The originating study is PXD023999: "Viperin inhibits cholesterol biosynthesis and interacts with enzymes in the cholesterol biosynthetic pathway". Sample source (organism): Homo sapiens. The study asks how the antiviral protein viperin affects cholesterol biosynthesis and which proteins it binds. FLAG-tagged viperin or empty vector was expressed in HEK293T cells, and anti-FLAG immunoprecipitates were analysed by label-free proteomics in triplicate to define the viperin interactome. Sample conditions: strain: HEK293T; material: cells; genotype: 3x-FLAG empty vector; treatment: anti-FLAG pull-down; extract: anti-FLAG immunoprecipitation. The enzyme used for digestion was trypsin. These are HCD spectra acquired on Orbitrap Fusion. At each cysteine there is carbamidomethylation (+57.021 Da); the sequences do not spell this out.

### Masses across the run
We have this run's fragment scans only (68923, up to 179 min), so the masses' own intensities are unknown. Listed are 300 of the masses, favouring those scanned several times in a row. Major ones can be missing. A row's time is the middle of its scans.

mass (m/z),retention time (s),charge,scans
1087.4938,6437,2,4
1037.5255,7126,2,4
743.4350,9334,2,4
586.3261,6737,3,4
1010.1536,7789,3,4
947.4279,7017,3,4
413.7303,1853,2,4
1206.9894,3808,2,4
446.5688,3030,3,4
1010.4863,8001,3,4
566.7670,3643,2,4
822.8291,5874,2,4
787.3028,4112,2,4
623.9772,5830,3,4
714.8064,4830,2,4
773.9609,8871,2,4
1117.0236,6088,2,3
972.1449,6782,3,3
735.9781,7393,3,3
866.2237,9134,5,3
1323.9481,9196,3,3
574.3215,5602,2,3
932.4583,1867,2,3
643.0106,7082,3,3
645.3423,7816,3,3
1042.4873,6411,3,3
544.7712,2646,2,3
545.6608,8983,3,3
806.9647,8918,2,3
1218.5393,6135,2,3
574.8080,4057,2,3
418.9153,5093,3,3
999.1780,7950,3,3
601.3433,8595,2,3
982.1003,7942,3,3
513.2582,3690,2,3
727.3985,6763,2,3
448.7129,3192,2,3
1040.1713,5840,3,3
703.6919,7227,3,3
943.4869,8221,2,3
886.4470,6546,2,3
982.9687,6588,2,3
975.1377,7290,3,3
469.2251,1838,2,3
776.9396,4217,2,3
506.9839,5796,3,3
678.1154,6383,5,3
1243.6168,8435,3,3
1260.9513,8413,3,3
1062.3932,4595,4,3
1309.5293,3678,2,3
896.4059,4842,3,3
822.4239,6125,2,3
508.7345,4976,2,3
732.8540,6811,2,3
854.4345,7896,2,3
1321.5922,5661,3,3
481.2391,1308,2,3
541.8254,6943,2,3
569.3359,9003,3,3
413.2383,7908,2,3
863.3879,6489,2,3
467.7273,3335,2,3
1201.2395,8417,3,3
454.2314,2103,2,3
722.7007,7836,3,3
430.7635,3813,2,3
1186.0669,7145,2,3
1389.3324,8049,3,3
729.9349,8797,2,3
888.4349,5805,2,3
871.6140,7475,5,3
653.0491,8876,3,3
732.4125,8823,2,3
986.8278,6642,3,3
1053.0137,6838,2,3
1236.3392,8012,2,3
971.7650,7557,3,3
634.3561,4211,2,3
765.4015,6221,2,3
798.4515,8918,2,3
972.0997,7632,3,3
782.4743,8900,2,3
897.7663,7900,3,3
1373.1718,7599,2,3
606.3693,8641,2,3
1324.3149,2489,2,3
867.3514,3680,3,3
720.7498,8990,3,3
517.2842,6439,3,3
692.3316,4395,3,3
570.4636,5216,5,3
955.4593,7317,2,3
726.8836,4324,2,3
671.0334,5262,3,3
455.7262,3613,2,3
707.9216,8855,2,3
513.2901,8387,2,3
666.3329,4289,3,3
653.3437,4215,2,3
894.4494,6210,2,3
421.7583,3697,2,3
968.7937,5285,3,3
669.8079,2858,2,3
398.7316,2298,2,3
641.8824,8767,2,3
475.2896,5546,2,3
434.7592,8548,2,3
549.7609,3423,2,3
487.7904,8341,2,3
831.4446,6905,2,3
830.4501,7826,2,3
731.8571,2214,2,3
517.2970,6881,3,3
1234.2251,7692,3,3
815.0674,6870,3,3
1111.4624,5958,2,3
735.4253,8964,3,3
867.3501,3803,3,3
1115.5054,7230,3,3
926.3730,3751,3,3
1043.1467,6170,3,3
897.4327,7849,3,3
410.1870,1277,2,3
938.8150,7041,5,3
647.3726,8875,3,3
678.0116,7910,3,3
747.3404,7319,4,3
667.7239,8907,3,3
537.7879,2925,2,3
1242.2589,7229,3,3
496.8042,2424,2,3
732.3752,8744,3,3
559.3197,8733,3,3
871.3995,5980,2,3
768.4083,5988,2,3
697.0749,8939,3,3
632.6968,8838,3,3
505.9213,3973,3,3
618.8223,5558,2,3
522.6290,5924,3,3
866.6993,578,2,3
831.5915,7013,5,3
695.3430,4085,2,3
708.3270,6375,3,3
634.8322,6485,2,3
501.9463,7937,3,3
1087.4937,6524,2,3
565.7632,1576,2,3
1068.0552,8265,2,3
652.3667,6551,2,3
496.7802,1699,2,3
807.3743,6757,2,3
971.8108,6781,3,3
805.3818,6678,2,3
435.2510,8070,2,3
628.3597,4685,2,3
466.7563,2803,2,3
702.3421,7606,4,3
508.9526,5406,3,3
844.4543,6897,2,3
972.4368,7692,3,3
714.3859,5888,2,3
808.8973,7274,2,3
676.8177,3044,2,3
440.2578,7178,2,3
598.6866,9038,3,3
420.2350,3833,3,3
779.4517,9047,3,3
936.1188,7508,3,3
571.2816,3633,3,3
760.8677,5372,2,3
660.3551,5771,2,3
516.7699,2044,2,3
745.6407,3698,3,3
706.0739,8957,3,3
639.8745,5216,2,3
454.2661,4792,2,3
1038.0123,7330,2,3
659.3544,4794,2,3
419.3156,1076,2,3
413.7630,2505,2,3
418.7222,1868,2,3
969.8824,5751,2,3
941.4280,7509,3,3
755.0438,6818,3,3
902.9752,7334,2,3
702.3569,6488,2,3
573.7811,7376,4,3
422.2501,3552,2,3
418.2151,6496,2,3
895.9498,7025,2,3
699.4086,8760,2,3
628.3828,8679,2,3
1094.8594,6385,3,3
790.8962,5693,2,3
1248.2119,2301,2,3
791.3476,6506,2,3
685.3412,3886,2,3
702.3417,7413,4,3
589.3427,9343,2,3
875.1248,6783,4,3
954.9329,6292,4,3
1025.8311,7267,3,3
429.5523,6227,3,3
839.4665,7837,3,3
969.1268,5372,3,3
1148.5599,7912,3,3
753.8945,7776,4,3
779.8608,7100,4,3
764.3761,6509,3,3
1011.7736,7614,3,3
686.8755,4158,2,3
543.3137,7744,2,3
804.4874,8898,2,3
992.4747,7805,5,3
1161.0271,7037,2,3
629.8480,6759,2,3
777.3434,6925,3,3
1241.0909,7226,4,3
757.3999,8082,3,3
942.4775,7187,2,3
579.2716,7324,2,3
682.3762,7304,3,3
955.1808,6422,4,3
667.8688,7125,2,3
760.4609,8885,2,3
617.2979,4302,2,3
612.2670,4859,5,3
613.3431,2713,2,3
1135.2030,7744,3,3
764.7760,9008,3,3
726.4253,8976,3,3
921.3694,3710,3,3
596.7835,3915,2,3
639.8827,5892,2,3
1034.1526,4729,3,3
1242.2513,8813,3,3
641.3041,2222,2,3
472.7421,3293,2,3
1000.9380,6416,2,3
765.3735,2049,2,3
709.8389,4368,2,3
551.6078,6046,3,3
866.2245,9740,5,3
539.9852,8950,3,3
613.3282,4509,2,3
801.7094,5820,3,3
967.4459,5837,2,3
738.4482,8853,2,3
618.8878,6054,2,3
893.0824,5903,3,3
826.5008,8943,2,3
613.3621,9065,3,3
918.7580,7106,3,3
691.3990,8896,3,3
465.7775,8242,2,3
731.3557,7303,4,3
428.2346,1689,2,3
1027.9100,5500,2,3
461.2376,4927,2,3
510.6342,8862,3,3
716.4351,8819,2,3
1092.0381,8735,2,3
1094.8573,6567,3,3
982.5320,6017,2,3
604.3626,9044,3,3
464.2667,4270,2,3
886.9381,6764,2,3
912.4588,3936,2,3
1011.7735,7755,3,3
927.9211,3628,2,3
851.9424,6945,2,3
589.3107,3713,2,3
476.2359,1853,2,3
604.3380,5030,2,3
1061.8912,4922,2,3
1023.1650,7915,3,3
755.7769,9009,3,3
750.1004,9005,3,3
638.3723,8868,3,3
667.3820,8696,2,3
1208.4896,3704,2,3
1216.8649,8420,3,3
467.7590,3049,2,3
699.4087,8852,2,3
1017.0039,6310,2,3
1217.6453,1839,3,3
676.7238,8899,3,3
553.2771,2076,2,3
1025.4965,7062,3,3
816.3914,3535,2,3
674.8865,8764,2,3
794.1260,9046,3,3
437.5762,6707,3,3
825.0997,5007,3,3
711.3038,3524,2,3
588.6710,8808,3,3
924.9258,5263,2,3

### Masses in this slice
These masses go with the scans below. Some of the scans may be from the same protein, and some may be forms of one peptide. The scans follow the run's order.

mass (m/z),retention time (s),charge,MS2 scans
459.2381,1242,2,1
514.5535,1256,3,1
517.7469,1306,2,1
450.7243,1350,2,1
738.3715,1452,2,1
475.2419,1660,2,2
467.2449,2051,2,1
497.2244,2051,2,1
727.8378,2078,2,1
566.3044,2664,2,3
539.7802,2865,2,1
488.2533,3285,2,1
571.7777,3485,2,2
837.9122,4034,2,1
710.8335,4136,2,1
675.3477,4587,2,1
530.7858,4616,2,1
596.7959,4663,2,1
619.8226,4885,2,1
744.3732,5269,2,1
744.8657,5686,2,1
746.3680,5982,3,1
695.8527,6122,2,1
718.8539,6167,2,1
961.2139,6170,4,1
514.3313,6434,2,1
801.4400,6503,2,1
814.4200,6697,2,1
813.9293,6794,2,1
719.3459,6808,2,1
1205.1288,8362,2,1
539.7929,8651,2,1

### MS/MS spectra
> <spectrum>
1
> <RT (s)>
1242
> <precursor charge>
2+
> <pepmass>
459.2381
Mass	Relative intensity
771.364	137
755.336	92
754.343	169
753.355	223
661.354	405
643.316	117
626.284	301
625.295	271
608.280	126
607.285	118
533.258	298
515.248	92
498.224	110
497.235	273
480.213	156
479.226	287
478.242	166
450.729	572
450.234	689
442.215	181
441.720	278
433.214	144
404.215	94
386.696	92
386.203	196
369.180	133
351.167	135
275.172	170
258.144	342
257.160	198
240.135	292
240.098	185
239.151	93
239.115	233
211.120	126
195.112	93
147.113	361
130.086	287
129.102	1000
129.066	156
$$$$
Assignments: y1 +K at 147.113, y2 +Q at 275.172, y3 +E at 404.215, y4 +E at 533.258, y5 +K at 661.354, b6 at 771.364, y1-H2O at 129.102, y1-NH3 at 130.086, y2-H2O at 257.160, y2-NH3 at 258.144, y3-H2O at 386.203, y4-H2O at 515.248, y6-NH3 2+ at 386.696, b2-H2O at 239.115, b2-NH3 at 240.098, b4-NH3 at 497.235, b5-H2O at 625.295, b5-NH3 at 626.284, b6-H2O at 753.355, b6-NH3 at 754.343, precursor-H2O 2+ at 450.234, precursor-NH3 2+ at 450.729
Leading candidate: QQKEEQK
Estimated confidence: secure, 99%
Protein: Arginine and glutamate-rich protein 1 (ARGLU1, Q9NWB6)

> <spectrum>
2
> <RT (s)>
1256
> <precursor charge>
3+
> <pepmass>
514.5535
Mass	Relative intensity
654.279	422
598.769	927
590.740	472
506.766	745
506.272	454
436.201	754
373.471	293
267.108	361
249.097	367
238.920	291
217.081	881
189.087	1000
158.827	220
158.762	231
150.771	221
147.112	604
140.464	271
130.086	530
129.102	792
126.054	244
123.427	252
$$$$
Assignments: y1 +K at 147.112, y4 +SSD at 436.201, y10 2+ at 598.769, b2 +SE at 217.081, y1-H2O at 129.102, y1-NH3 at 130.086, y11-H2O 2+ at 654.279, a2 at 189.087, internal EH-H2O at 249.097, internal EH at 267.108
Leading candidate: SEEHNDKEHSSDK
Estimated confidence: probable, 90%
Protein: Arginine/serine-rich coiled-coil protein 2 (RSRC2, Q7L4I2)

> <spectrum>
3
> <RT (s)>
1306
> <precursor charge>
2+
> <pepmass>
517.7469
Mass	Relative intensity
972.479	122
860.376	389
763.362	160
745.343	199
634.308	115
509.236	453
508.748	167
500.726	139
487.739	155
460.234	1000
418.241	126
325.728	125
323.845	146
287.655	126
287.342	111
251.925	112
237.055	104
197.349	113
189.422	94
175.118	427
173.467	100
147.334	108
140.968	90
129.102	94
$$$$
Assignments: y1 +R at 175.118, y3 +KD at 418.241, y5 +SE at 634.308, y6 +E at 763.362, y7 2+ +R at 460.234, b6 at 745.343, b7 +D at 860.376, precursor-H2O 2+ at 508.748, precursor-NH3 2+ at 509.236
Leading candidate: DRESEKDR
Estimated confidence: secure, 99%
Protein: Pre-mRNA-processing factor 40 homolog A (PRPF40A, O75400)

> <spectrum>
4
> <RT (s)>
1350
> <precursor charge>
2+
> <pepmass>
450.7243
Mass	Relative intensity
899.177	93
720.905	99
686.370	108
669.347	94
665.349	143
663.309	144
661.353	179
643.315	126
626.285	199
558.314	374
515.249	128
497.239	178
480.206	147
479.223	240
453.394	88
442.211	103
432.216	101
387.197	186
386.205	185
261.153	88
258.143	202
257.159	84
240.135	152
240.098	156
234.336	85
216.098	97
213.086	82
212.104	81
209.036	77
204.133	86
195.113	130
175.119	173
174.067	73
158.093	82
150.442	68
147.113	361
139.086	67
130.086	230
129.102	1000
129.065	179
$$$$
Assignments: y1 +K at 147.113, y5 at 661.353, b2 +(-17.03)-QQ at 240.098, b4 +KE at 497.239, b5 +E at 626.285, y1-H2O at 129.102, y1-NH3 at 130.086, y2-H2O at 257.159, y2-NH3 at 258.143, y3-H2O at 386.205, y4-H2O at 515.249, b4-H2O at 479.223, b4-NH3 at 480.206, a2 at 212.104, precursor-NH3 2+ at 442.211
Leading candidate: (-17.03)-QQKEEQK
Estimated confidence: probable, 95%
Protein: Arginine and glutamate-rich protein 1 (ARGLU1, Q9NWB6)

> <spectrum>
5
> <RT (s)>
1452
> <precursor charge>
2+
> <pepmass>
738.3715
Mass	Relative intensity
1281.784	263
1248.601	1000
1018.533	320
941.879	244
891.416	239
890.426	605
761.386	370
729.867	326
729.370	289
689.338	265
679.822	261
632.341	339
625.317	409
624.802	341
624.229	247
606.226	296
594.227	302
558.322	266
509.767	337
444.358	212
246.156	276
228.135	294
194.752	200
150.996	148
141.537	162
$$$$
Assignments: y2 +AR at 246.156, y5 +KEE at 632.341, y6 +E at 761.386, y7 +E at 890.426, y8 +K at 1018.533, y8 2+ at 509.767, y10 +TE at 1248.601, y10 2+ at 624.802, b2 +VQ at 228.135, y11-H2O 2+ at 679.822, precursor-H2O 2+ at 729.370, precursor-NH3 2+ at 729.867
Leading candidate: VQTEKEEKEEAR
Estimated confidence: secure, 99%
Protein: Pre-mRNA-processing factor 40 homolog A (PRPF40A, O75400)

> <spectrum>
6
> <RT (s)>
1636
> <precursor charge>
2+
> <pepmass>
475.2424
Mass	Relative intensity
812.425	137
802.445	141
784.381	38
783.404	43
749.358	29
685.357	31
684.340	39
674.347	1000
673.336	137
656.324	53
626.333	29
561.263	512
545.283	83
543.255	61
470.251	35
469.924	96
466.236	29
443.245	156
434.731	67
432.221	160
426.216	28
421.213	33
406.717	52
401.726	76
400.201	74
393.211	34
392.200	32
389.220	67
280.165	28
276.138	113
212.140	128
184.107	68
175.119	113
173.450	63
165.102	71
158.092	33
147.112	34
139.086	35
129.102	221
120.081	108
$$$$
Assignments: y1 +R at 175.119, y3 +QE at 432.221, y4 +E at 561.263, y5 +L at 674.347, y6 +K at 802.445, y6 2+ at 401.726, b2 +M(+15.99)K at 276.138, b3 +L at 389.220, y1-NH3 at 158.092, y4-H2O at 543.255, y6-NH3 2+ at 393.211, b2-CH4SO at 212.140, precursor-CH4SO 2+ at 443.245, precursor-H2O 2+ at 466.236
Leading candidate: M(+15.99)KLEQER
Estimated confidence: secure, 99%
Protein: Arginine and glutamate-rich protein 1 (ARGLU1, Q9NWB6)

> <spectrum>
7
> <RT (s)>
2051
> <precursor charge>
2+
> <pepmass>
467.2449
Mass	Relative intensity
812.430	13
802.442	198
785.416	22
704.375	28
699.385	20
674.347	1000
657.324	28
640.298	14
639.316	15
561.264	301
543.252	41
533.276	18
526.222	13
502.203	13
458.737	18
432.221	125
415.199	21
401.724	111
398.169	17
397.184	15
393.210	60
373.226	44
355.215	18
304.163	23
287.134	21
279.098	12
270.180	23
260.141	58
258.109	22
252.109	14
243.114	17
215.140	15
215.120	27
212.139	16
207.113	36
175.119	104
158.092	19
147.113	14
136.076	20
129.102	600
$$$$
Relative to scan 6, this peptide measures about 16.00 Da lighter. The peaks in common include scan 6's y1, y3, y4, y5, y6 and y6 2+. Shifted by that mass: scan 6's b2 to 260.141, b3 to 373.226.
Assignments: y1 +R at 175.119, y2 +E at 304.163, y3 +Q at 432.221, y4 +E at 561.264, y5 +L at 674.347, y6 +K at 802.442, y6 2+ at 401.724, b2 +MK at 260.141, b3 +L at 373.226, y1-NH3 at 158.092, y2-NH3 at 287.134, y4-H2O at 543.252, y5-NH3 at 657.324, y6-NH3 at 785.416, y6-NH3 2+ at 393.210, b2-NH3 at 243.114, b3-H2O at 355.215, precursor-NH3 2+ at 458.737, internal EQ at 258.109
Leading candidate: MKLEQER
Estimated confidence: secure, 99%
Protein: Arginine and glutamate-rich protein 1 (ARGLU1, Q9NWB6)

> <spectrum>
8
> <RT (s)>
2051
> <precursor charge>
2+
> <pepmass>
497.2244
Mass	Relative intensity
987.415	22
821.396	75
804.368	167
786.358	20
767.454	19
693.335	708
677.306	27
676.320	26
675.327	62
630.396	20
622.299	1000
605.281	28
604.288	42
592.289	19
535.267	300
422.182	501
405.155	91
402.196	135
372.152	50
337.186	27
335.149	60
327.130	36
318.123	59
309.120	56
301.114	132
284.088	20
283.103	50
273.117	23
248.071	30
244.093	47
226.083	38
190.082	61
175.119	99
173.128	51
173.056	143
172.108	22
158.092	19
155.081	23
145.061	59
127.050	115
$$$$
Assignments: y1 +R at 175.119, y2 +C at 335.149, y3 +S at 422.182, y4 +I at 535.267, y5 +S at 622.299, y6 +A at 693.335, y7 +Q at 821.396, b2 +GD at 173.056, b3 +Q at 301.114, b4 +A at 372.152, y1-NH3 at 158.092, y2-NH3 at 318.123, y3-NH3 at 405.155, y5-H2O at 604.288, y6-H2O at 675.327, y7-NH3 at 804.368, y7-H2O 2+ at 402.196, b3-H2O at 283.103, b3-NH3 at 284.088, a2 at 145.061, a3 at 273.117, internal DQ at 244.093, internal SC at 248.071
Leading candidate: GDQASISCR
Estimated confidence: secure, 99%

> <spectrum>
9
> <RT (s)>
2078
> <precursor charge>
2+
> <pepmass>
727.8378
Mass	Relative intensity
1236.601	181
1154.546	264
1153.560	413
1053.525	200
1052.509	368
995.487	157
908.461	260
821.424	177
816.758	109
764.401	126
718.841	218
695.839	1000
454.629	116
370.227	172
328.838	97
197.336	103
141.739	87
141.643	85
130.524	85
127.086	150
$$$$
Assignments: y7 at 764.401, y8 +G at 821.424, y9 +S at 908.461, y10 +S at 995.487, y11 +G at 1052.509, y12 +T at 1153.560, y13-CH4SO at 1236.601, a2 at 127.086, precursor-CH4SO 2+ at 695.839
Leading candidate: GPM(+15.99)TGSSGGDR(+28.03)GGFK
Estimated confidence: outside chance, 35%
Protein: TATA-binding protein-associated factor 2N (TAF15, Q92804), if the peptide is right

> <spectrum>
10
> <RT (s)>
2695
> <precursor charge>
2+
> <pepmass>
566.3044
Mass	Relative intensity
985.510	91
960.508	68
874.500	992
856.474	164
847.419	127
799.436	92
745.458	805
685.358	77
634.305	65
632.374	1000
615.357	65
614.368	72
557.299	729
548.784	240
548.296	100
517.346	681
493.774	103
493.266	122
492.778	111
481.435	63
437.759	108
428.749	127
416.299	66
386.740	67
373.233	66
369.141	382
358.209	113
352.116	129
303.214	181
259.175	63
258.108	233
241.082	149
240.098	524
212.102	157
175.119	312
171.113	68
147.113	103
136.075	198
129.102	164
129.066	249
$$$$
Assignments: y1 +R at 175.119, y2 +K at 303.214, y3 +L at 416.299, y4 +T at 517.346, y4 2+ at 259.175, y5 +D at 632.374, y6 +L at 745.458, y6 2+ at 373.233, y7 +E at 874.500, y7 2+ at 437.759, b2 +EQ at 258.108, y5-H2O at 614.368, y7-H2O 2+ at 428.749, y8-H2O 2+ at 492.778, y8-NH3 2+ at 493.266, b2-H2O at 240.098, b2-NH3 at 241.082, b3-H2O at 369.141, precursor-H2O 2+ at 557.299
Leading candidate: EQELDTLKR
Estimated confidence: secure, 99%
Protein: DNA topoisomerase 2-alpha (TOP2A, P11388)

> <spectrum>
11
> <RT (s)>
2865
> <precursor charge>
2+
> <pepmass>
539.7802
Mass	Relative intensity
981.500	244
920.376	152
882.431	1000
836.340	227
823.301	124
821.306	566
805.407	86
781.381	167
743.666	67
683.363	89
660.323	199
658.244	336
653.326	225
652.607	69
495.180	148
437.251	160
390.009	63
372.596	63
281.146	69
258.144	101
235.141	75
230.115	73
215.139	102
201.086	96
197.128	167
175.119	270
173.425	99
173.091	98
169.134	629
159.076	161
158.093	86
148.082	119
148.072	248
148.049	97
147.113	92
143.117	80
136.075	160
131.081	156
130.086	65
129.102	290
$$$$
Assignments: y1 +R at 175.119, y3 +VY at 437.251, y5 +TD at 653.326, y6 +Q at 781.381, y7 +T at 882.431, y8 +V at 981.500, b2 +PV at 197.128, y1-NH3 at 158.093, a2 at 169.134, internal TQ at 230.115, Imm-Y at 136.075
Leading candidate: PVTQTDVYR
Estimated confidence: secure, 99%
Protein: Rho-associated protein kinase 2 (ROCK2, O75116)

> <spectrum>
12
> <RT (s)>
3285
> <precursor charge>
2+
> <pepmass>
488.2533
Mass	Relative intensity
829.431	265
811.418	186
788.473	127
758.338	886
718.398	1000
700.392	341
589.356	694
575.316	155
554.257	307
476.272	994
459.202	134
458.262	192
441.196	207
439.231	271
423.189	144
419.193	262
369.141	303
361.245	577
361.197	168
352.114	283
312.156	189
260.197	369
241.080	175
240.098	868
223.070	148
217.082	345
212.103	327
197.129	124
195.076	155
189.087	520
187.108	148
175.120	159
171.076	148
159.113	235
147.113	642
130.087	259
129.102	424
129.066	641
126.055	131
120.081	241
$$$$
Compared with scan 10, this peptide measures about 156.10 Da lighter. Shifted by that mass: scan 10's y2 to 147.113 (y1 here), y3 to 260.197 (y2 here), y4 to 361.245 (y3 here), y5 to 476.272 (y4 here), y6 to 589.356 (y5 here).
Assignments: y1 +K at 147.113, y2 +L at 260.197, y3 +T at 361.245, y4 +D at 476.272, y5 +L at 589.356, y6 +E at 718.398, y1-H2O at 129.102, y1-NH3 at 130.087, y4-H2O at 458.262, y6-H2O at 700.392, y7-NH3 at 829.431, b2-H2O at 240.098, b2-NH3 at 241.080, b3-H2O at 369.141, internal DT-CO at 189.087, internal DT at 217.082
Leading candidate: EQELDTLK
Estimated confidence: secure, 99%
Protein: DNA topoisomerase 2-alpha (TOP2A, P11388)

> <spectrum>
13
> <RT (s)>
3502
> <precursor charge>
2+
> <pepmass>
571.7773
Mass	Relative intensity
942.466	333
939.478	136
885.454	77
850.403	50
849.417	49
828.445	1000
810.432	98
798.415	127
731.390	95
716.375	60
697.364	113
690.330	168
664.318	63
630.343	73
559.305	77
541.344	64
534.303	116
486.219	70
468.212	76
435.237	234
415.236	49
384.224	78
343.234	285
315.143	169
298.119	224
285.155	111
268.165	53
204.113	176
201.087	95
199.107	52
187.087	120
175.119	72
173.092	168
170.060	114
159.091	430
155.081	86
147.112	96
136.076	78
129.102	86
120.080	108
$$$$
Assignments: y1 +R at 175.119, y3 +PY at 435.237, y4 +V at 534.303, y5 +Y at 697.364, y6 +T at 798.415, y7 +S at 885.454, y8 +G at 942.466, b2 +AE at 201.087, a2 at 173.092, Imm-Y at 136.076
Leading candidate: AEGSTYVPYR
Estimated confidence: secure, 99%
Protein: Kinesin-1 heavy chain (KIF5B, P33176)

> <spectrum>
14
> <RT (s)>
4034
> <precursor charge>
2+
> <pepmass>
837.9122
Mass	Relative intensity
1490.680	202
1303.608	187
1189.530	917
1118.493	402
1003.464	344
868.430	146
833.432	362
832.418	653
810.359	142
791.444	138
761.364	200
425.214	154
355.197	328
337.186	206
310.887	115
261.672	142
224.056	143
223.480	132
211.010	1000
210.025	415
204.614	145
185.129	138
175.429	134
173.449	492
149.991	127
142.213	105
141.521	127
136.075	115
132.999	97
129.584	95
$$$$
Assignments: y6 at 761.364, y8 +NQ at 1003.464, y9 +D at 1118.493, y10 +A at 1189.530, y13 +STI at 1490.680, b2 +LA at 185.129, b4-H2O at 355.197
Leading candidate: LASTIADNQEQDLEK
Estimated confidence: probable, 90%
Protein: Sperm-associated antigen 5 (SPAG5, Q96R06)

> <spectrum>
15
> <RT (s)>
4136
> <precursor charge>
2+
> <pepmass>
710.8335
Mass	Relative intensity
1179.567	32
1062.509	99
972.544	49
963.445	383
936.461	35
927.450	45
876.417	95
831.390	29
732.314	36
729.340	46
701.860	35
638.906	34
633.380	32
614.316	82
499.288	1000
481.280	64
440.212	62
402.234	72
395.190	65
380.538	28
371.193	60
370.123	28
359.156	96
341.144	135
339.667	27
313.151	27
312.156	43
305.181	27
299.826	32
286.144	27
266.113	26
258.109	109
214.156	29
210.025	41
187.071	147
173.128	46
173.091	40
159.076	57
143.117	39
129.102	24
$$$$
Assignments: y3 +SAK at 305.181, y4 +P at 402.234, y5 +P at 499.288, y6 +D at 614.316, y7 +D at 729.340, y8 +F at 876.417, y9 +S at 963.445, y10 +V at 1062.509, b2 +GE at 187.071, b3 +A at 258.109, b4 +T at 359.156, y1-H2O at 129.102, y5-H2O at 481.280, b4-H2O at 341.144, b5-H2O at 440.212, a2 at 159.076, internal AT at 173.091
Leading candidate: GEATVSFDDPPSAK
Estimated confidence: secure, 99%
Protein: TATA-binding protein-associated factor 2N (TAF15, Q92804) (or a close relative)

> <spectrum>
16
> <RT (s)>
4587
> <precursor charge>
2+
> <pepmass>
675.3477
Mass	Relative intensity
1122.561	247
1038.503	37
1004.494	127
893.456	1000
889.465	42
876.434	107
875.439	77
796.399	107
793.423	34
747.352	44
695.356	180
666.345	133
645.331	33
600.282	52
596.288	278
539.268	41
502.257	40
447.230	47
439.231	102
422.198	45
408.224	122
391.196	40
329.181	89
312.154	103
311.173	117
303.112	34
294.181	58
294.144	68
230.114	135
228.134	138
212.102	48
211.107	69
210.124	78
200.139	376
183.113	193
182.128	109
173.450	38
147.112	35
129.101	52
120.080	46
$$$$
Assignments: y1 +K at 147.112, y2 +F at 294.181, y3 +N at 408.224, y4 +M at 539.268, y5 +G at 596.288, y6 +V at 695.356, y7 +T at 796.399, y8 +P at 893.456, y8 2+ at 447.230, y10 +TQ at 1122.561, b2 +QV at 228.134, b3 +T at 329.181, y1-H2O at 129.101, y3-NH3 at 391.196, y8-H2O at 875.439, y8-NH3 at 876.434, y9-NH3 at 1004.494, y9-H2O 2+ at 502.257, b2-H2O at 210.124, b2-NH3 at 211.107, b3-H2O at 311.173, b3-NH3 at 312.154, b4-H2O at 439.231, b8-H2O at 793.423, b10-H2O at 1038.503, a2 at 200.139, precursor-H2O 2+ at 666.345, internal TQ-H2O at 212.102, internal TQ at 230.114, internal GMN at 303.112, internal PTVGMN at 600.282, Imm-F at 120.080
Leading candidate: QVTQPTVGMNFK
Estimated confidence: secure, 99%
Protein: Small ribosomal subunit protein eS17 (RPS17, P08708)

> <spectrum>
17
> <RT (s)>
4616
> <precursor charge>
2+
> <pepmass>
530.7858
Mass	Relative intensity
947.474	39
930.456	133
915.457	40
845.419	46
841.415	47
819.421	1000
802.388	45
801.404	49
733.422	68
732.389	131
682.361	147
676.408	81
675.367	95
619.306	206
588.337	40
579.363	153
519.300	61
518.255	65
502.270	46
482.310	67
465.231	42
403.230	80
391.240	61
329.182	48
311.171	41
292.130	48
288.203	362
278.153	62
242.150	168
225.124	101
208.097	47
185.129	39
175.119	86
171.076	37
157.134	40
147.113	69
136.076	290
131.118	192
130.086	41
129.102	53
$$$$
Assignments: y1 +R at 175.119, y2 +L at 288.203, y3 +D at 403.230, y4 +D at 518.255, y5 +T at 619.306, y6 +L at 732.389, y7 +S at 819.421, y8 +Q at 947.474, b2 +LQ at 242.150, b3 +S at 329.182, y7-H2O at 801.404, y7-NH3 at 802.388, y8-NH3 at 930.456, b2-NH3 at 225.124, b3-H2O at 311.171
Leading candidate: LQSLTDDLR
Estimated confidence: secure, 99%
Protein: Leucine-rich repeat-containing protein 40 (LRRC40, Q9H9A6)

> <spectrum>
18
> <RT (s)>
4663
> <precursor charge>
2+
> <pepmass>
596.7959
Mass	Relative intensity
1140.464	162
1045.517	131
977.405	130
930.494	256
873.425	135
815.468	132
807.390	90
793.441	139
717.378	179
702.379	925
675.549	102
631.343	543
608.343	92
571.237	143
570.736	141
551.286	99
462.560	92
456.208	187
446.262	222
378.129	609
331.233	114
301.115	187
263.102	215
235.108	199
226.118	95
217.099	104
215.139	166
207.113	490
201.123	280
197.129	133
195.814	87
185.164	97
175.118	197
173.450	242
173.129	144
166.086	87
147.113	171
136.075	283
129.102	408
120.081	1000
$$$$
Assignments: y1 +K at 147.113, y3 +LA at 331.233, y4 +D at 446.262, y6 +GQ at 631.343, y7 +A at 702.379, y8 +I at 815.468, y9 +D at 930.494, y10 +D at 1045.517, b2 +FD at 263.102, b3 +D at 378.129, y1-H2O at 129.102, y2-NH3 at 201.123, a2 at 235.108, internal GQD at 301.115, Imm-F at 120.081
Leading candidate: FDDIAGQDLAK
Estimated confidence: secure, 99%
Protein: Spastin (SPAST, Q9UBP0)

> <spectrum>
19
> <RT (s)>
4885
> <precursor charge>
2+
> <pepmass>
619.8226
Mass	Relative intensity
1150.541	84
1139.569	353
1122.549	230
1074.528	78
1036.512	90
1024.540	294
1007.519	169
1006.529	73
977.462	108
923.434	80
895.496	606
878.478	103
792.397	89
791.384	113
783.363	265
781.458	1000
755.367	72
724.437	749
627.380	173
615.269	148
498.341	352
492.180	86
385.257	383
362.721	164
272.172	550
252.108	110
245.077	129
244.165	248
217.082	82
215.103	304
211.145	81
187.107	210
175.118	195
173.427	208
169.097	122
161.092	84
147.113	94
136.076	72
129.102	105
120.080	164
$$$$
Assignments: y1 +R at 175.118, y2 +P at 272.172, y3 +L at 385.257, y4 +L at 498.341, y5 +E at 627.380, y6 +P at 724.437, y6 2+ at 362.721, y7 +G at 781.458, y8 +N at 895.496, y9 +E at 1024.540, y10 +D at 1139.569, b2 +VD at 215.103, y8-NH3 at 878.478, y9-H2O at 1006.529, y9-NH3 at 1007.519, y10-NH3 at 1122.549, a2 at 187.107, internal LP at 211.145, internal DE-CO at 217.082, internal DE at 245.077
Leading candidate: VDENGPELLPR
Estimated confidence: secure, 99%
Protein: Stalled ribosome sensor GCN1 (GCN1, Q92616)

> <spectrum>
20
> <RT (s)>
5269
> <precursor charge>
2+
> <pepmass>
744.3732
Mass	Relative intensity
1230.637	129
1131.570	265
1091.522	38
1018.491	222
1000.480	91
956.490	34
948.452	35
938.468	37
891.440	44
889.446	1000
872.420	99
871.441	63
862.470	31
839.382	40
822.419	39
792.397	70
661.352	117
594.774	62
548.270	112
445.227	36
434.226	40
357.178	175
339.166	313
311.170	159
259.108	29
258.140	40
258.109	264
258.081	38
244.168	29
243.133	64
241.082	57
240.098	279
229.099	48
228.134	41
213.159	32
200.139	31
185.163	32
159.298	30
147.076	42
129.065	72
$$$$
Assignments: y4 at 434.226, y5 +N at 548.270, y6 +L at 661.352, y7 +M at 792.397, y8 +P at 889.446, y8 2+ at 445.227, y9 +E at 1018.491, y10 +L at 1131.570, y11 +V at 1230.637, b2 +EQ at 258.109, b3 +V at 357.178, y8-H2O at 871.441, y8-NH3 at 872.420, y9-H2O at 1000.480, b2-H2O at 240.098, b2-NH3 at 241.082, b3-H2O at 339.166, internal VL-CO at 185.163, internal QV-CO at 200.139, internal VL at 213.159, internal QV at 228.134, internal PM at 229.099, internal LE at 243.133
Leading candidate: EQVLEPMLNGTEK
Estimated confidence: secure, 99%
Protein: DNA topoisomerase 2-alpha (TOP2A, P11388)

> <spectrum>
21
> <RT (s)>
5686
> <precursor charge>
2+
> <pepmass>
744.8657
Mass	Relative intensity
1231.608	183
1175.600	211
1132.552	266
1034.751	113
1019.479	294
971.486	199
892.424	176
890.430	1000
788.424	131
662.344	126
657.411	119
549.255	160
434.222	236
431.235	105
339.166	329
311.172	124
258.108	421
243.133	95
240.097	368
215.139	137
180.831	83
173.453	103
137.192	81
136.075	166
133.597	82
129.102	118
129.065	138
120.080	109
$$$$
Against scan 20, this peptide measures about 0.98 Da heavier. Recurring here: scan 20's b2 and y4. Shifted by that mass: scan 20's y5 to 549.255, y6 to 662.344, y8 to 890.430, y9 to 1019.479, y10 to 1132.552.
Assignments: y4 at 434.222, y5 +N(+0.98) at 549.255, y6 +L at 662.344, y8 +PM at 890.430, y9 +E at 1019.479, y10 +L at 1132.552, y11 +V at 1231.608, b2 +EQ at 258.108, y1-H2O at 129.102, b2-H2O at 240.097, b3-H2O at 339.166, internal LE-CO at 215.139, internal LE at 243.133
Leading candidate: EQVLEPMLN(+0.98)GTEK
Estimated confidence: secure, 99%
Protein: DNA topoisomerase 2-alpha (TOP2A, P11388)

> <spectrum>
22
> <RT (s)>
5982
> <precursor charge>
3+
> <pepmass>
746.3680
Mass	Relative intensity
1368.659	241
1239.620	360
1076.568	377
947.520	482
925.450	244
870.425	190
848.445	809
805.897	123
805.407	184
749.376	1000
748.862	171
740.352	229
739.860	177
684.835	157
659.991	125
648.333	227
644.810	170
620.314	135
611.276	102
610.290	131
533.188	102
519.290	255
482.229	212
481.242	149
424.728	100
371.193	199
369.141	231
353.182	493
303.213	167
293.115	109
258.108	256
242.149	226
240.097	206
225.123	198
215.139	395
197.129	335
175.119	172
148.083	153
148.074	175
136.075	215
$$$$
Assignments: y1 +R at 175.119, y2 +K at 303.213, y4 +SE at 519.290, y5 +E at 648.333, y6 +T at 749.376, y7 +V at 848.445, y7 2+ at 424.728, y8 +V at 947.520, y9 +E at 1076.568, y10 +Y at 1239.620, y10 2+ at 620.314, y11 +E at 1368.659, y11 2+ at 684.835, y12 2+ +Q at 748.862, y13 2+ +L at 805.407, b3 +ELQ at 371.193, y12-H2O 2+ at 739.860, y15-NH3 2+ at 925.450, b2-H2O at 225.123, b3-H2O at 353.182, b4-H2O at 481.242, b4-NH3 at 482.229, b5-H2O at 610.290, b5-NH3 at 611.276, a2 at 215.139, internal QE-H2O at 240.097, internal LQ at 242.149, internal QE at 258.108, internal EY at 293.115, Imm-Y at 136.075
Leading candidate: ELQQELQEYEVVTESEKR
Estimated confidence: secure, 99%
Protein: Synapse-associated protein 1 (SYAP1, Q96A49)

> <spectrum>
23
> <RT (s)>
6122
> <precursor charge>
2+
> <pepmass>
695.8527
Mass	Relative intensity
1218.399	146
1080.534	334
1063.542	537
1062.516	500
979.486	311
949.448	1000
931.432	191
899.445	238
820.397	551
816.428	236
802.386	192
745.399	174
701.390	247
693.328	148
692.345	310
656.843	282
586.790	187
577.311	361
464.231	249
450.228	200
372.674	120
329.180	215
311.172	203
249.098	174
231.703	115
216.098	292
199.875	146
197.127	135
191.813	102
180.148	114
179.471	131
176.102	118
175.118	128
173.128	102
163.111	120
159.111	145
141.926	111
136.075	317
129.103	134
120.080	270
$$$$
Assignments: y1 +R at 175.118, y4 +ASM at 464.231, y5 +L at 577.311, y6 +D at 692.345, y7 +Q at 820.397, y8 +E at 949.448, y9 +L at 1062.516, b3 +ISQ at 329.180, y7-H2O at 802.386, y8-H2O at 931.432, y10-H2O 2+ at 586.790, b3-H2O at 311.172, a2 at 173.128, internal SQ at 216.098
Leading candidate: ISQLEQDLASMR
Estimated confidence: secure, 99%
Protein: Sperm-associated antigen 5 (SPAG5, Q96R06)

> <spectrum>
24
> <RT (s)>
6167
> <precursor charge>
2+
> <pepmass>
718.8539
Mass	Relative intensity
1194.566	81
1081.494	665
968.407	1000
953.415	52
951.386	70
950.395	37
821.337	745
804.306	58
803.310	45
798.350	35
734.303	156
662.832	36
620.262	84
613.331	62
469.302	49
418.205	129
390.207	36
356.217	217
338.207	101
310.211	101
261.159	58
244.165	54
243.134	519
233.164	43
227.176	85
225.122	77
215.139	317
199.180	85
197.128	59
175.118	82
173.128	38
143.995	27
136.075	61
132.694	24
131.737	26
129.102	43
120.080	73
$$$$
Assignments: y1 +R at 175.118, y3 +NE at 418.205, y5 +SD at 620.262, y6 +N at 734.303, y7 +S at 821.337, y8 +F at 968.407, y9 +L at 1081.494, y10 +I at 1194.566, b2 +EL at 243.134, b3 +I at 356.217, b4 +L at 469.302, y7-NH3 at 804.306, y8-H2O at 950.395, y8-NH3 at 951.386, b2-H2O at 225.122, b3-H2O at 338.207, a2 at 215.139, internal LI-CO at 199.180, internal LI at 227.176, internal LF-CO at 233.164, internal LF at 261.159, Imm-F at 120.080
Leading candidate: ELILFSNSDNER
Estimated confidence: secure, 99%
Protein: DNA topoisomerase 2-alpha (TOP2A, P11388) (or a close relative)

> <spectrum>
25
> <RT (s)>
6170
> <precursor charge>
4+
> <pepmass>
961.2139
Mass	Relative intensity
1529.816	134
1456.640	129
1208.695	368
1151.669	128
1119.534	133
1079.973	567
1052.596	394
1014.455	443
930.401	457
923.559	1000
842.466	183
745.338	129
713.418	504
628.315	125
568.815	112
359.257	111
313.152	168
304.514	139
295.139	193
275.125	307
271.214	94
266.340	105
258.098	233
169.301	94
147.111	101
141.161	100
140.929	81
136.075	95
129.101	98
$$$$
Assignments: y1 +K at 147.111, y6 at 713.418, y8 +PL at 923.559, y9 +E at 1052.596, y10 +V at 1151.669, y11 +G at 1208.695, y15 2+ at 842.466, b2 +HH at 275.125, b18 2+ at 930.401, b20 2+ +PA at 1014.455, b21 2+ +M at 1079.973, y1-H2O at 129.101, internal PNT-H2O at 295.139, internal PNT at 313.152, Imm-Y at 136.075
Leading candidate: HHPSNKEEEGLAN(+0.98)GSAAEPAMPNTYGVEPLPQEVLK
Estimated confidence: favoured, 75%
Other contenders: HHPSN(+0.98)KEEEGLANGSAAEPAMPNTYGVEPLPQEVLK (outside chance, 10%)
These differ only in where the modification sits.
Protein: DNA replication licensing factor MCM2 (MCM2, P49736)

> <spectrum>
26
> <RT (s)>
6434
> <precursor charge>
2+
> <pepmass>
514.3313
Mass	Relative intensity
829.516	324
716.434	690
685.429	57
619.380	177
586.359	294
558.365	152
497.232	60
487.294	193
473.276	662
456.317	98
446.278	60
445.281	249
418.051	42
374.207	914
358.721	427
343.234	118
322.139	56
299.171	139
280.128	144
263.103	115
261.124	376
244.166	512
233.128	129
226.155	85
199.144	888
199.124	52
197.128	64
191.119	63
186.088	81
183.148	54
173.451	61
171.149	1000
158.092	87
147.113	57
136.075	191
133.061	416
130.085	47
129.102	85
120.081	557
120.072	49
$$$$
Assignments: y1 +K at 147.113, y2 +P at 244.166, y3 +V at 343.234, y4 +L at 456.317, y5 +Y at 619.380, y6 +P at 716.434, y6 2+ at 358.721, y7 +L at 829.516, b2 +VV at 199.144, b6 at 685.429, y1-H2O at 129.102, y1-NH3 at 130.085, y2-H2O at 226.155, a2 at 171.149, internal VP at 197.128, internal PY-CO at 233.128, internal PY at 261.124, internal LPY at 374.207, internal VLPY at 473.276, internal LPYL at 487.294, Imm-Y at 136.075
Leading candidate: VVLPYLVPK
Estimated confidence: secure, 99%
Protein: Stalled ribosome sensor GCN1 (GCN1, Q92616)

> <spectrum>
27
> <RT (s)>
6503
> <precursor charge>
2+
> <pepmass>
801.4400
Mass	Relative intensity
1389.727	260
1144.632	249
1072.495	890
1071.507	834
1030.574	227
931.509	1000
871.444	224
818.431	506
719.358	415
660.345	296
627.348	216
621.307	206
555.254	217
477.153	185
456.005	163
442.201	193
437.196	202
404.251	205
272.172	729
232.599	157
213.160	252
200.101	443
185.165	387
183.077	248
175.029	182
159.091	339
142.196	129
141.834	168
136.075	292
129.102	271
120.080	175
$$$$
Assignments: y4 at 404.251, y7 +DAE at 719.358, y8 +V at 818.431, y9 +L at 931.509, y10 +V at 1030.574, y11 +N at 1144.632, y14 +SAS at 1389.727, b2 +VL at 213.160, y1-H2O at 129.102, a2 at 185.165
Leading candidate: VLSASNVLVDAEGTVK
Estimated confidence: probable, 90%
Protein: eIF-2-alpha kinase GCN2 (EIF2AK4, Q9P2K8)

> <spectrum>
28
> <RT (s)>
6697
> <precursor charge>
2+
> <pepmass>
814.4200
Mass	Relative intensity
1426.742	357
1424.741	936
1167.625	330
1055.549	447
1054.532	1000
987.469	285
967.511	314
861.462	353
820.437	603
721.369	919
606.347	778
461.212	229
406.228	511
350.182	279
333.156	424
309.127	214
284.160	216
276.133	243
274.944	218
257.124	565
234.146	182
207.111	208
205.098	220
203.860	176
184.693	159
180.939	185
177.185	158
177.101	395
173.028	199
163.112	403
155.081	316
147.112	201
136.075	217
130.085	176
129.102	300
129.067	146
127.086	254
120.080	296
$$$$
Assignments: y1 +K at 147.112, y2 +S at 234.146, y4 +AT at 406.228, y6 +SI at 606.347, y7 +N(+0.98) at 721.369, y8 +V at 820.437, y9 +F at 967.511, y10 +S at 1054.532, y11 +I at 1167.625, b2 +GF at 205.098, b3 +Q at 333.156, b4 +Q at 461.212, y1-H2O at 129.102, y1-NH3 at 130.085, a2 at 177.101, internal QQ at 257.124, internal FQ at 276.133, Imm-F at 120.080
Leading candidate: GFQQISFVN(+0.98)SIATSK
Estimated confidence: secure, 99%
Protein: DNA topoisomerase 2-alpha (TOP2A, P11388)

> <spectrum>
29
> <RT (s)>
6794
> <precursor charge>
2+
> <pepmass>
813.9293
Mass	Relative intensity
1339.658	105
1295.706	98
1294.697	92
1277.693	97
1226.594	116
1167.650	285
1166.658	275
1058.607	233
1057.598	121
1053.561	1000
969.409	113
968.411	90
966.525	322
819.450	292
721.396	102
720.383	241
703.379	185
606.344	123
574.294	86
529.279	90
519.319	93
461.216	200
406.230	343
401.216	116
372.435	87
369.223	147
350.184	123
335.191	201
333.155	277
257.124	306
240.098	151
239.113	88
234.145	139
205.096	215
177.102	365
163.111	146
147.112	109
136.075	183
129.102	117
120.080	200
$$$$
Relative to scan 28, the neutral mass is about 0.98 Da lighter. Recurring here: that scan's b2, b3, b4, y1, y2, y4 and y6. Shifted by that mass: scan 28's y7 to 720.383, y8 to 819.450, y9 to 966.525, y10 to 1053.561, y11 to 1166.658.
Assignments: y1 +K at 147.112, y2 +S at 234.145, y3 +T at 335.191, y4 +A at 406.230, y5 +I at 519.319, y6 +S at 606.344, y7 +N at 720.383, y8 +V at 819.450, y9 +F at 966.525, y10 +S at 1053.561, y11 +I at 1166.658, y12 +Q at 1294.697, b2 +GF at 205.096, b3 +Q at 333.155, b4 +Q at 461.216, b5 +I at 574.294, y1-H2O at 129.102, y12-NH3 at 1277.693, y13-NH3 2+ at 703.379, a2 at 177.102, internal QQ at 257.124, Imm-F at 120.080, y12 13C at 1295.706
Leading candidate: GFQQISFVNSIATSK
Estimated confidence: secure, 99%
Protein: DNA topoisomerase 2-alpha (TOP2A, P11388)

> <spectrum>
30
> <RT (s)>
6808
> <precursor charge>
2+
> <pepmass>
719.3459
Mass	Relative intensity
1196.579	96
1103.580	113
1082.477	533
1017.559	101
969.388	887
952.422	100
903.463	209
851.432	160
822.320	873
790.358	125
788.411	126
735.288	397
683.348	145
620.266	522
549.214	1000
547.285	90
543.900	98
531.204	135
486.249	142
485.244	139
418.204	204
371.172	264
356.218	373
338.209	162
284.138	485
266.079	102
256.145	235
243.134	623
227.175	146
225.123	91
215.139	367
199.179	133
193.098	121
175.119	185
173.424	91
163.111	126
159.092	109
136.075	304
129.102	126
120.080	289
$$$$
Against scan 24, this peptide measures about 0.98 Da heavier. Shared peaks include scan 24's b2, b3, y1, y3 and y5. Shifted by that mass: scan 24's y6 to 735.288, y7 to 822.320, y8 to 969.388, y9 to 1082.477.
Assignments: y1 +R at 175.119, y3 +NE at 418.204, y5 +SD at 620.266, y6 +N(+0.98) at 735.288, y7 +S at 822.320, y8 +F at 969.388, y9 +L at 1082.477, b2 +EL at 243.134, b3 +I at 356.218, b2-H2O at 225.123, b3-H2O at 338.209, a2 at 215.139, internal LI-CO at 199.179, internal LI at 227.175, Imm-F at 120.080
Leading candidate: ELILFSN(+0.98)SDNER
Estimated confidence: secure, 99%
Protein: DNA topoisomerase 2-alpha (TOP2A, P11388) (or a close relative)

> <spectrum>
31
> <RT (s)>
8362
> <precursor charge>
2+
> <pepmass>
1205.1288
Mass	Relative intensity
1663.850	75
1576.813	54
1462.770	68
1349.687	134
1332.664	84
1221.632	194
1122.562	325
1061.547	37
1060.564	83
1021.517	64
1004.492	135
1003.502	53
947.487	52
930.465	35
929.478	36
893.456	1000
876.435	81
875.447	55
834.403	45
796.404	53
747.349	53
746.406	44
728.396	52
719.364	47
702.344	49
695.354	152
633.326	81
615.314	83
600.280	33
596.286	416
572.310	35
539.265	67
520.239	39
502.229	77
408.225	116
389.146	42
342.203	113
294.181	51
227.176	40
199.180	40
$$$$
Relative to scan 16, this peptide measures about 1059.56 Da heavier. The peaks in common include scan 16's y2, y3, y4, y5, y6, y7, y8 and y10.
Assignments: y2 +FK at 294.181, y3 +N at 408.225, y4 +M at 539.265, y5 +G at 596.286, y6 +V at 695.354, y7 +T at 796.404, y8 +P at 893.456, y9 +Q at 1021.517, y10 +T at 1122.562, y11 +V at 1221.632, y12 +Q at 1349.687, y13 +L at 1462.770, y14 +N at 1576.813, y15 +S at 1663.850, b2 +LL at 227.176, b3 +D at 342.203, b6 +FGS at 633.326, b7 +L at 746.406, b9 +SN at 947.487, b10 +L at 1060.564, y8-H2O at 875.447, y8-NH3 at 876.435, y9-H2O at 1003.502, y9-NH3 at 1004.492, y12-NH3 at 1332.664, b6-H2O at 615.314, b7-H2O at 728.396, b9-H2O at 929.478, b9-NH3 at 930.465, a2 at 199.180, internal PTVGMN at 600.280
Leading candidate: LLDFGSLSNLQVTQPTVGMNFK
Estimated confidence: secure, 99%
Protein: Small ribosomal subunit protein eS17 (RPS17, P08708)

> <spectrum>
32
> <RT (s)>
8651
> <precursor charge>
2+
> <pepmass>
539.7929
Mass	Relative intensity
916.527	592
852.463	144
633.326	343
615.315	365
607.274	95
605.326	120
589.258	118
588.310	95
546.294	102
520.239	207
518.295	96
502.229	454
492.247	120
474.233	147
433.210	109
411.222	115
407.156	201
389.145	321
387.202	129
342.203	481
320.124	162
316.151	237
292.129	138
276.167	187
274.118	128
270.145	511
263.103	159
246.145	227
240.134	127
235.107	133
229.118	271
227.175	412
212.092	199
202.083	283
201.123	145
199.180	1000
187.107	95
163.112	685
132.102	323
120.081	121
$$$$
Relative to scan 31, this peptide measures about 1330.67 Da lighter. Recurring here: that scan's b2, b3 and b6. Moved by the same mass: scan 31's y13 to 132.102 (y1 here), y14 to 246.145 (y2 here).
Assignments: y1 +L at 132.102, y2 +N at 246.145, b2 +LL at 227.175, b3 +D at 342.203, b5 +FG at 546.294, b6 +S at 633.326, y2-NH3 at 229.118, y3-NH3 at 316.151, b6-H2O at 615.315, a2 at 199.180, a5 at 518.295, internal FGS-H2O at 274.118, internal FGS at 292.129, internal DFG at 320.124, internal DFGS at 407.156, internal LDFG at 433.210, Imm-F at 120.081
Leading candidate: LLDFGSLSNL
Estimated confidence: secure, 99%
Protein: Small ribosomal subunit protein eS17 (RPS17, P08708)

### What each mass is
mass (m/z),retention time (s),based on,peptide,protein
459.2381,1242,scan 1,QQKEEQK,ARGLU1
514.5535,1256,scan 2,SEEHNDKEHSSDK,RSRC2
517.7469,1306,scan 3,DRESEKDR,PRPF40A
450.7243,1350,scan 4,(-17.03)-QQKEEQK,ARGLU1
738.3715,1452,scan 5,VQTEKEEKEEAR,PRPF40A
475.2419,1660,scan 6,M(+15.99)KLEQER,ARGLU1
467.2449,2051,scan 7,MKLEQER,ARGLU1
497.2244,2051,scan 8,GDQASISCR,-
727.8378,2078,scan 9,GPM(+15.99)TGSSGGDR(+28.03)GGFK (only a guess),"TAF15, if the peptide is right"
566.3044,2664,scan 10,EQELDTLKR,TOP2A
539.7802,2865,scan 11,PVTQTDVYR,ROCK2
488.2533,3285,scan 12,EQELDTLK,TOP2A
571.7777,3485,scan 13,AEGSTYVPYR,KIF5B
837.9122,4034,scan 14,LASTIADNQEQDLEK,SPAG5
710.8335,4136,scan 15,GEATVSFDDPPSAK,TAF15 (or a close relative)
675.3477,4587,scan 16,QVTQPTVGMNFK,RPS17
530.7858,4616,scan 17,LQSLTDDLR,LRRC40
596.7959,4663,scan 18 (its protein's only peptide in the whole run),FDDIAGQDLAK,SPAST (rests on one peptide)
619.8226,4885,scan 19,VDENGPELLPR,GCN1
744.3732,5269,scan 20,EQVLEPMLNGTEK,TOP2A
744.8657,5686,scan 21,EQVLEPMLN(+0.98)GTEK,TOP2A
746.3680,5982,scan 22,ELQQELQEYEVVTESEKR,SYAP1
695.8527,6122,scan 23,ISQLEQDLASMR,SPAG5
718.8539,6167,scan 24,ELILFSNSDNER,TOP2A (or a close relative)
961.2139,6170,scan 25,HHPSNKEEEGLAN(+0.98)GSAAEPAMPNTYGVEPLPQEVLK (site uncertain),MCM2
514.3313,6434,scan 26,VVLPYLVPK,GCN1
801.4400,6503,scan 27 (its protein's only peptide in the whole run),VLSASNVLVDAEGTVK,EIF2AK4 (rests on one peptide)
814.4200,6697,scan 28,GFQQISFVN(+0.98)SIATSK,TOP2A
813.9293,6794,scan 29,GFQQISFVNSIATSK,TOP2A
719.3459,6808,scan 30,ELILFSN(+0.98)SDNER,TOP2A (or a close relative)
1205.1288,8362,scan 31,LLDFGSLSNLQVTQPTVGMNFK,RPS17
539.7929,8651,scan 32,LLDFGSLSNL,RPS17

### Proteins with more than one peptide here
- Scans 1, 4, 6 and 7: 2 peptides of Arginine and glutamate-rich protein 1 (ARGLU1, Q9NWB6). These scans cover residues 238-244 and 247-253 of its 273 residues.
- Scans 3 and 5: 2 peptides of Pre-mRNA-processing factor 40 homolog A (PRPF40A, O75400). These scans cover residues 446-457 and 900-907 of its 957 residues.
- Scans 10, 12, 20, 21, 24, 28, 29 and 30: 5 peptides of DNA topoisomerase 2-alpha (TOP2A, P11388). These scans cover residues 307-321, 702-713, 937-949 and 1152-1160 of its 1531 residues. 1 of the peptides could also come from a close relative.
- Scans 14 and 23: 2 peptides of Sperm-associated antigen 5 (SPAG5, Q96R06). These scans cover residues 596-607 and 852-866 of its 1193 residues.
- Scans 16, 31 and 32: 3 peptides of Small ribosomal subunit protein eS17 (RPS17, P08708). These scans cover residues 108-129 of its 135 residues.
- Scans 19 and 26: 2 peptides of Stalled ribosome sensor GCN1 (GCN1, Q92616). These scans cover residues 1027-1037 and 2075-2083 of its 2671 residues.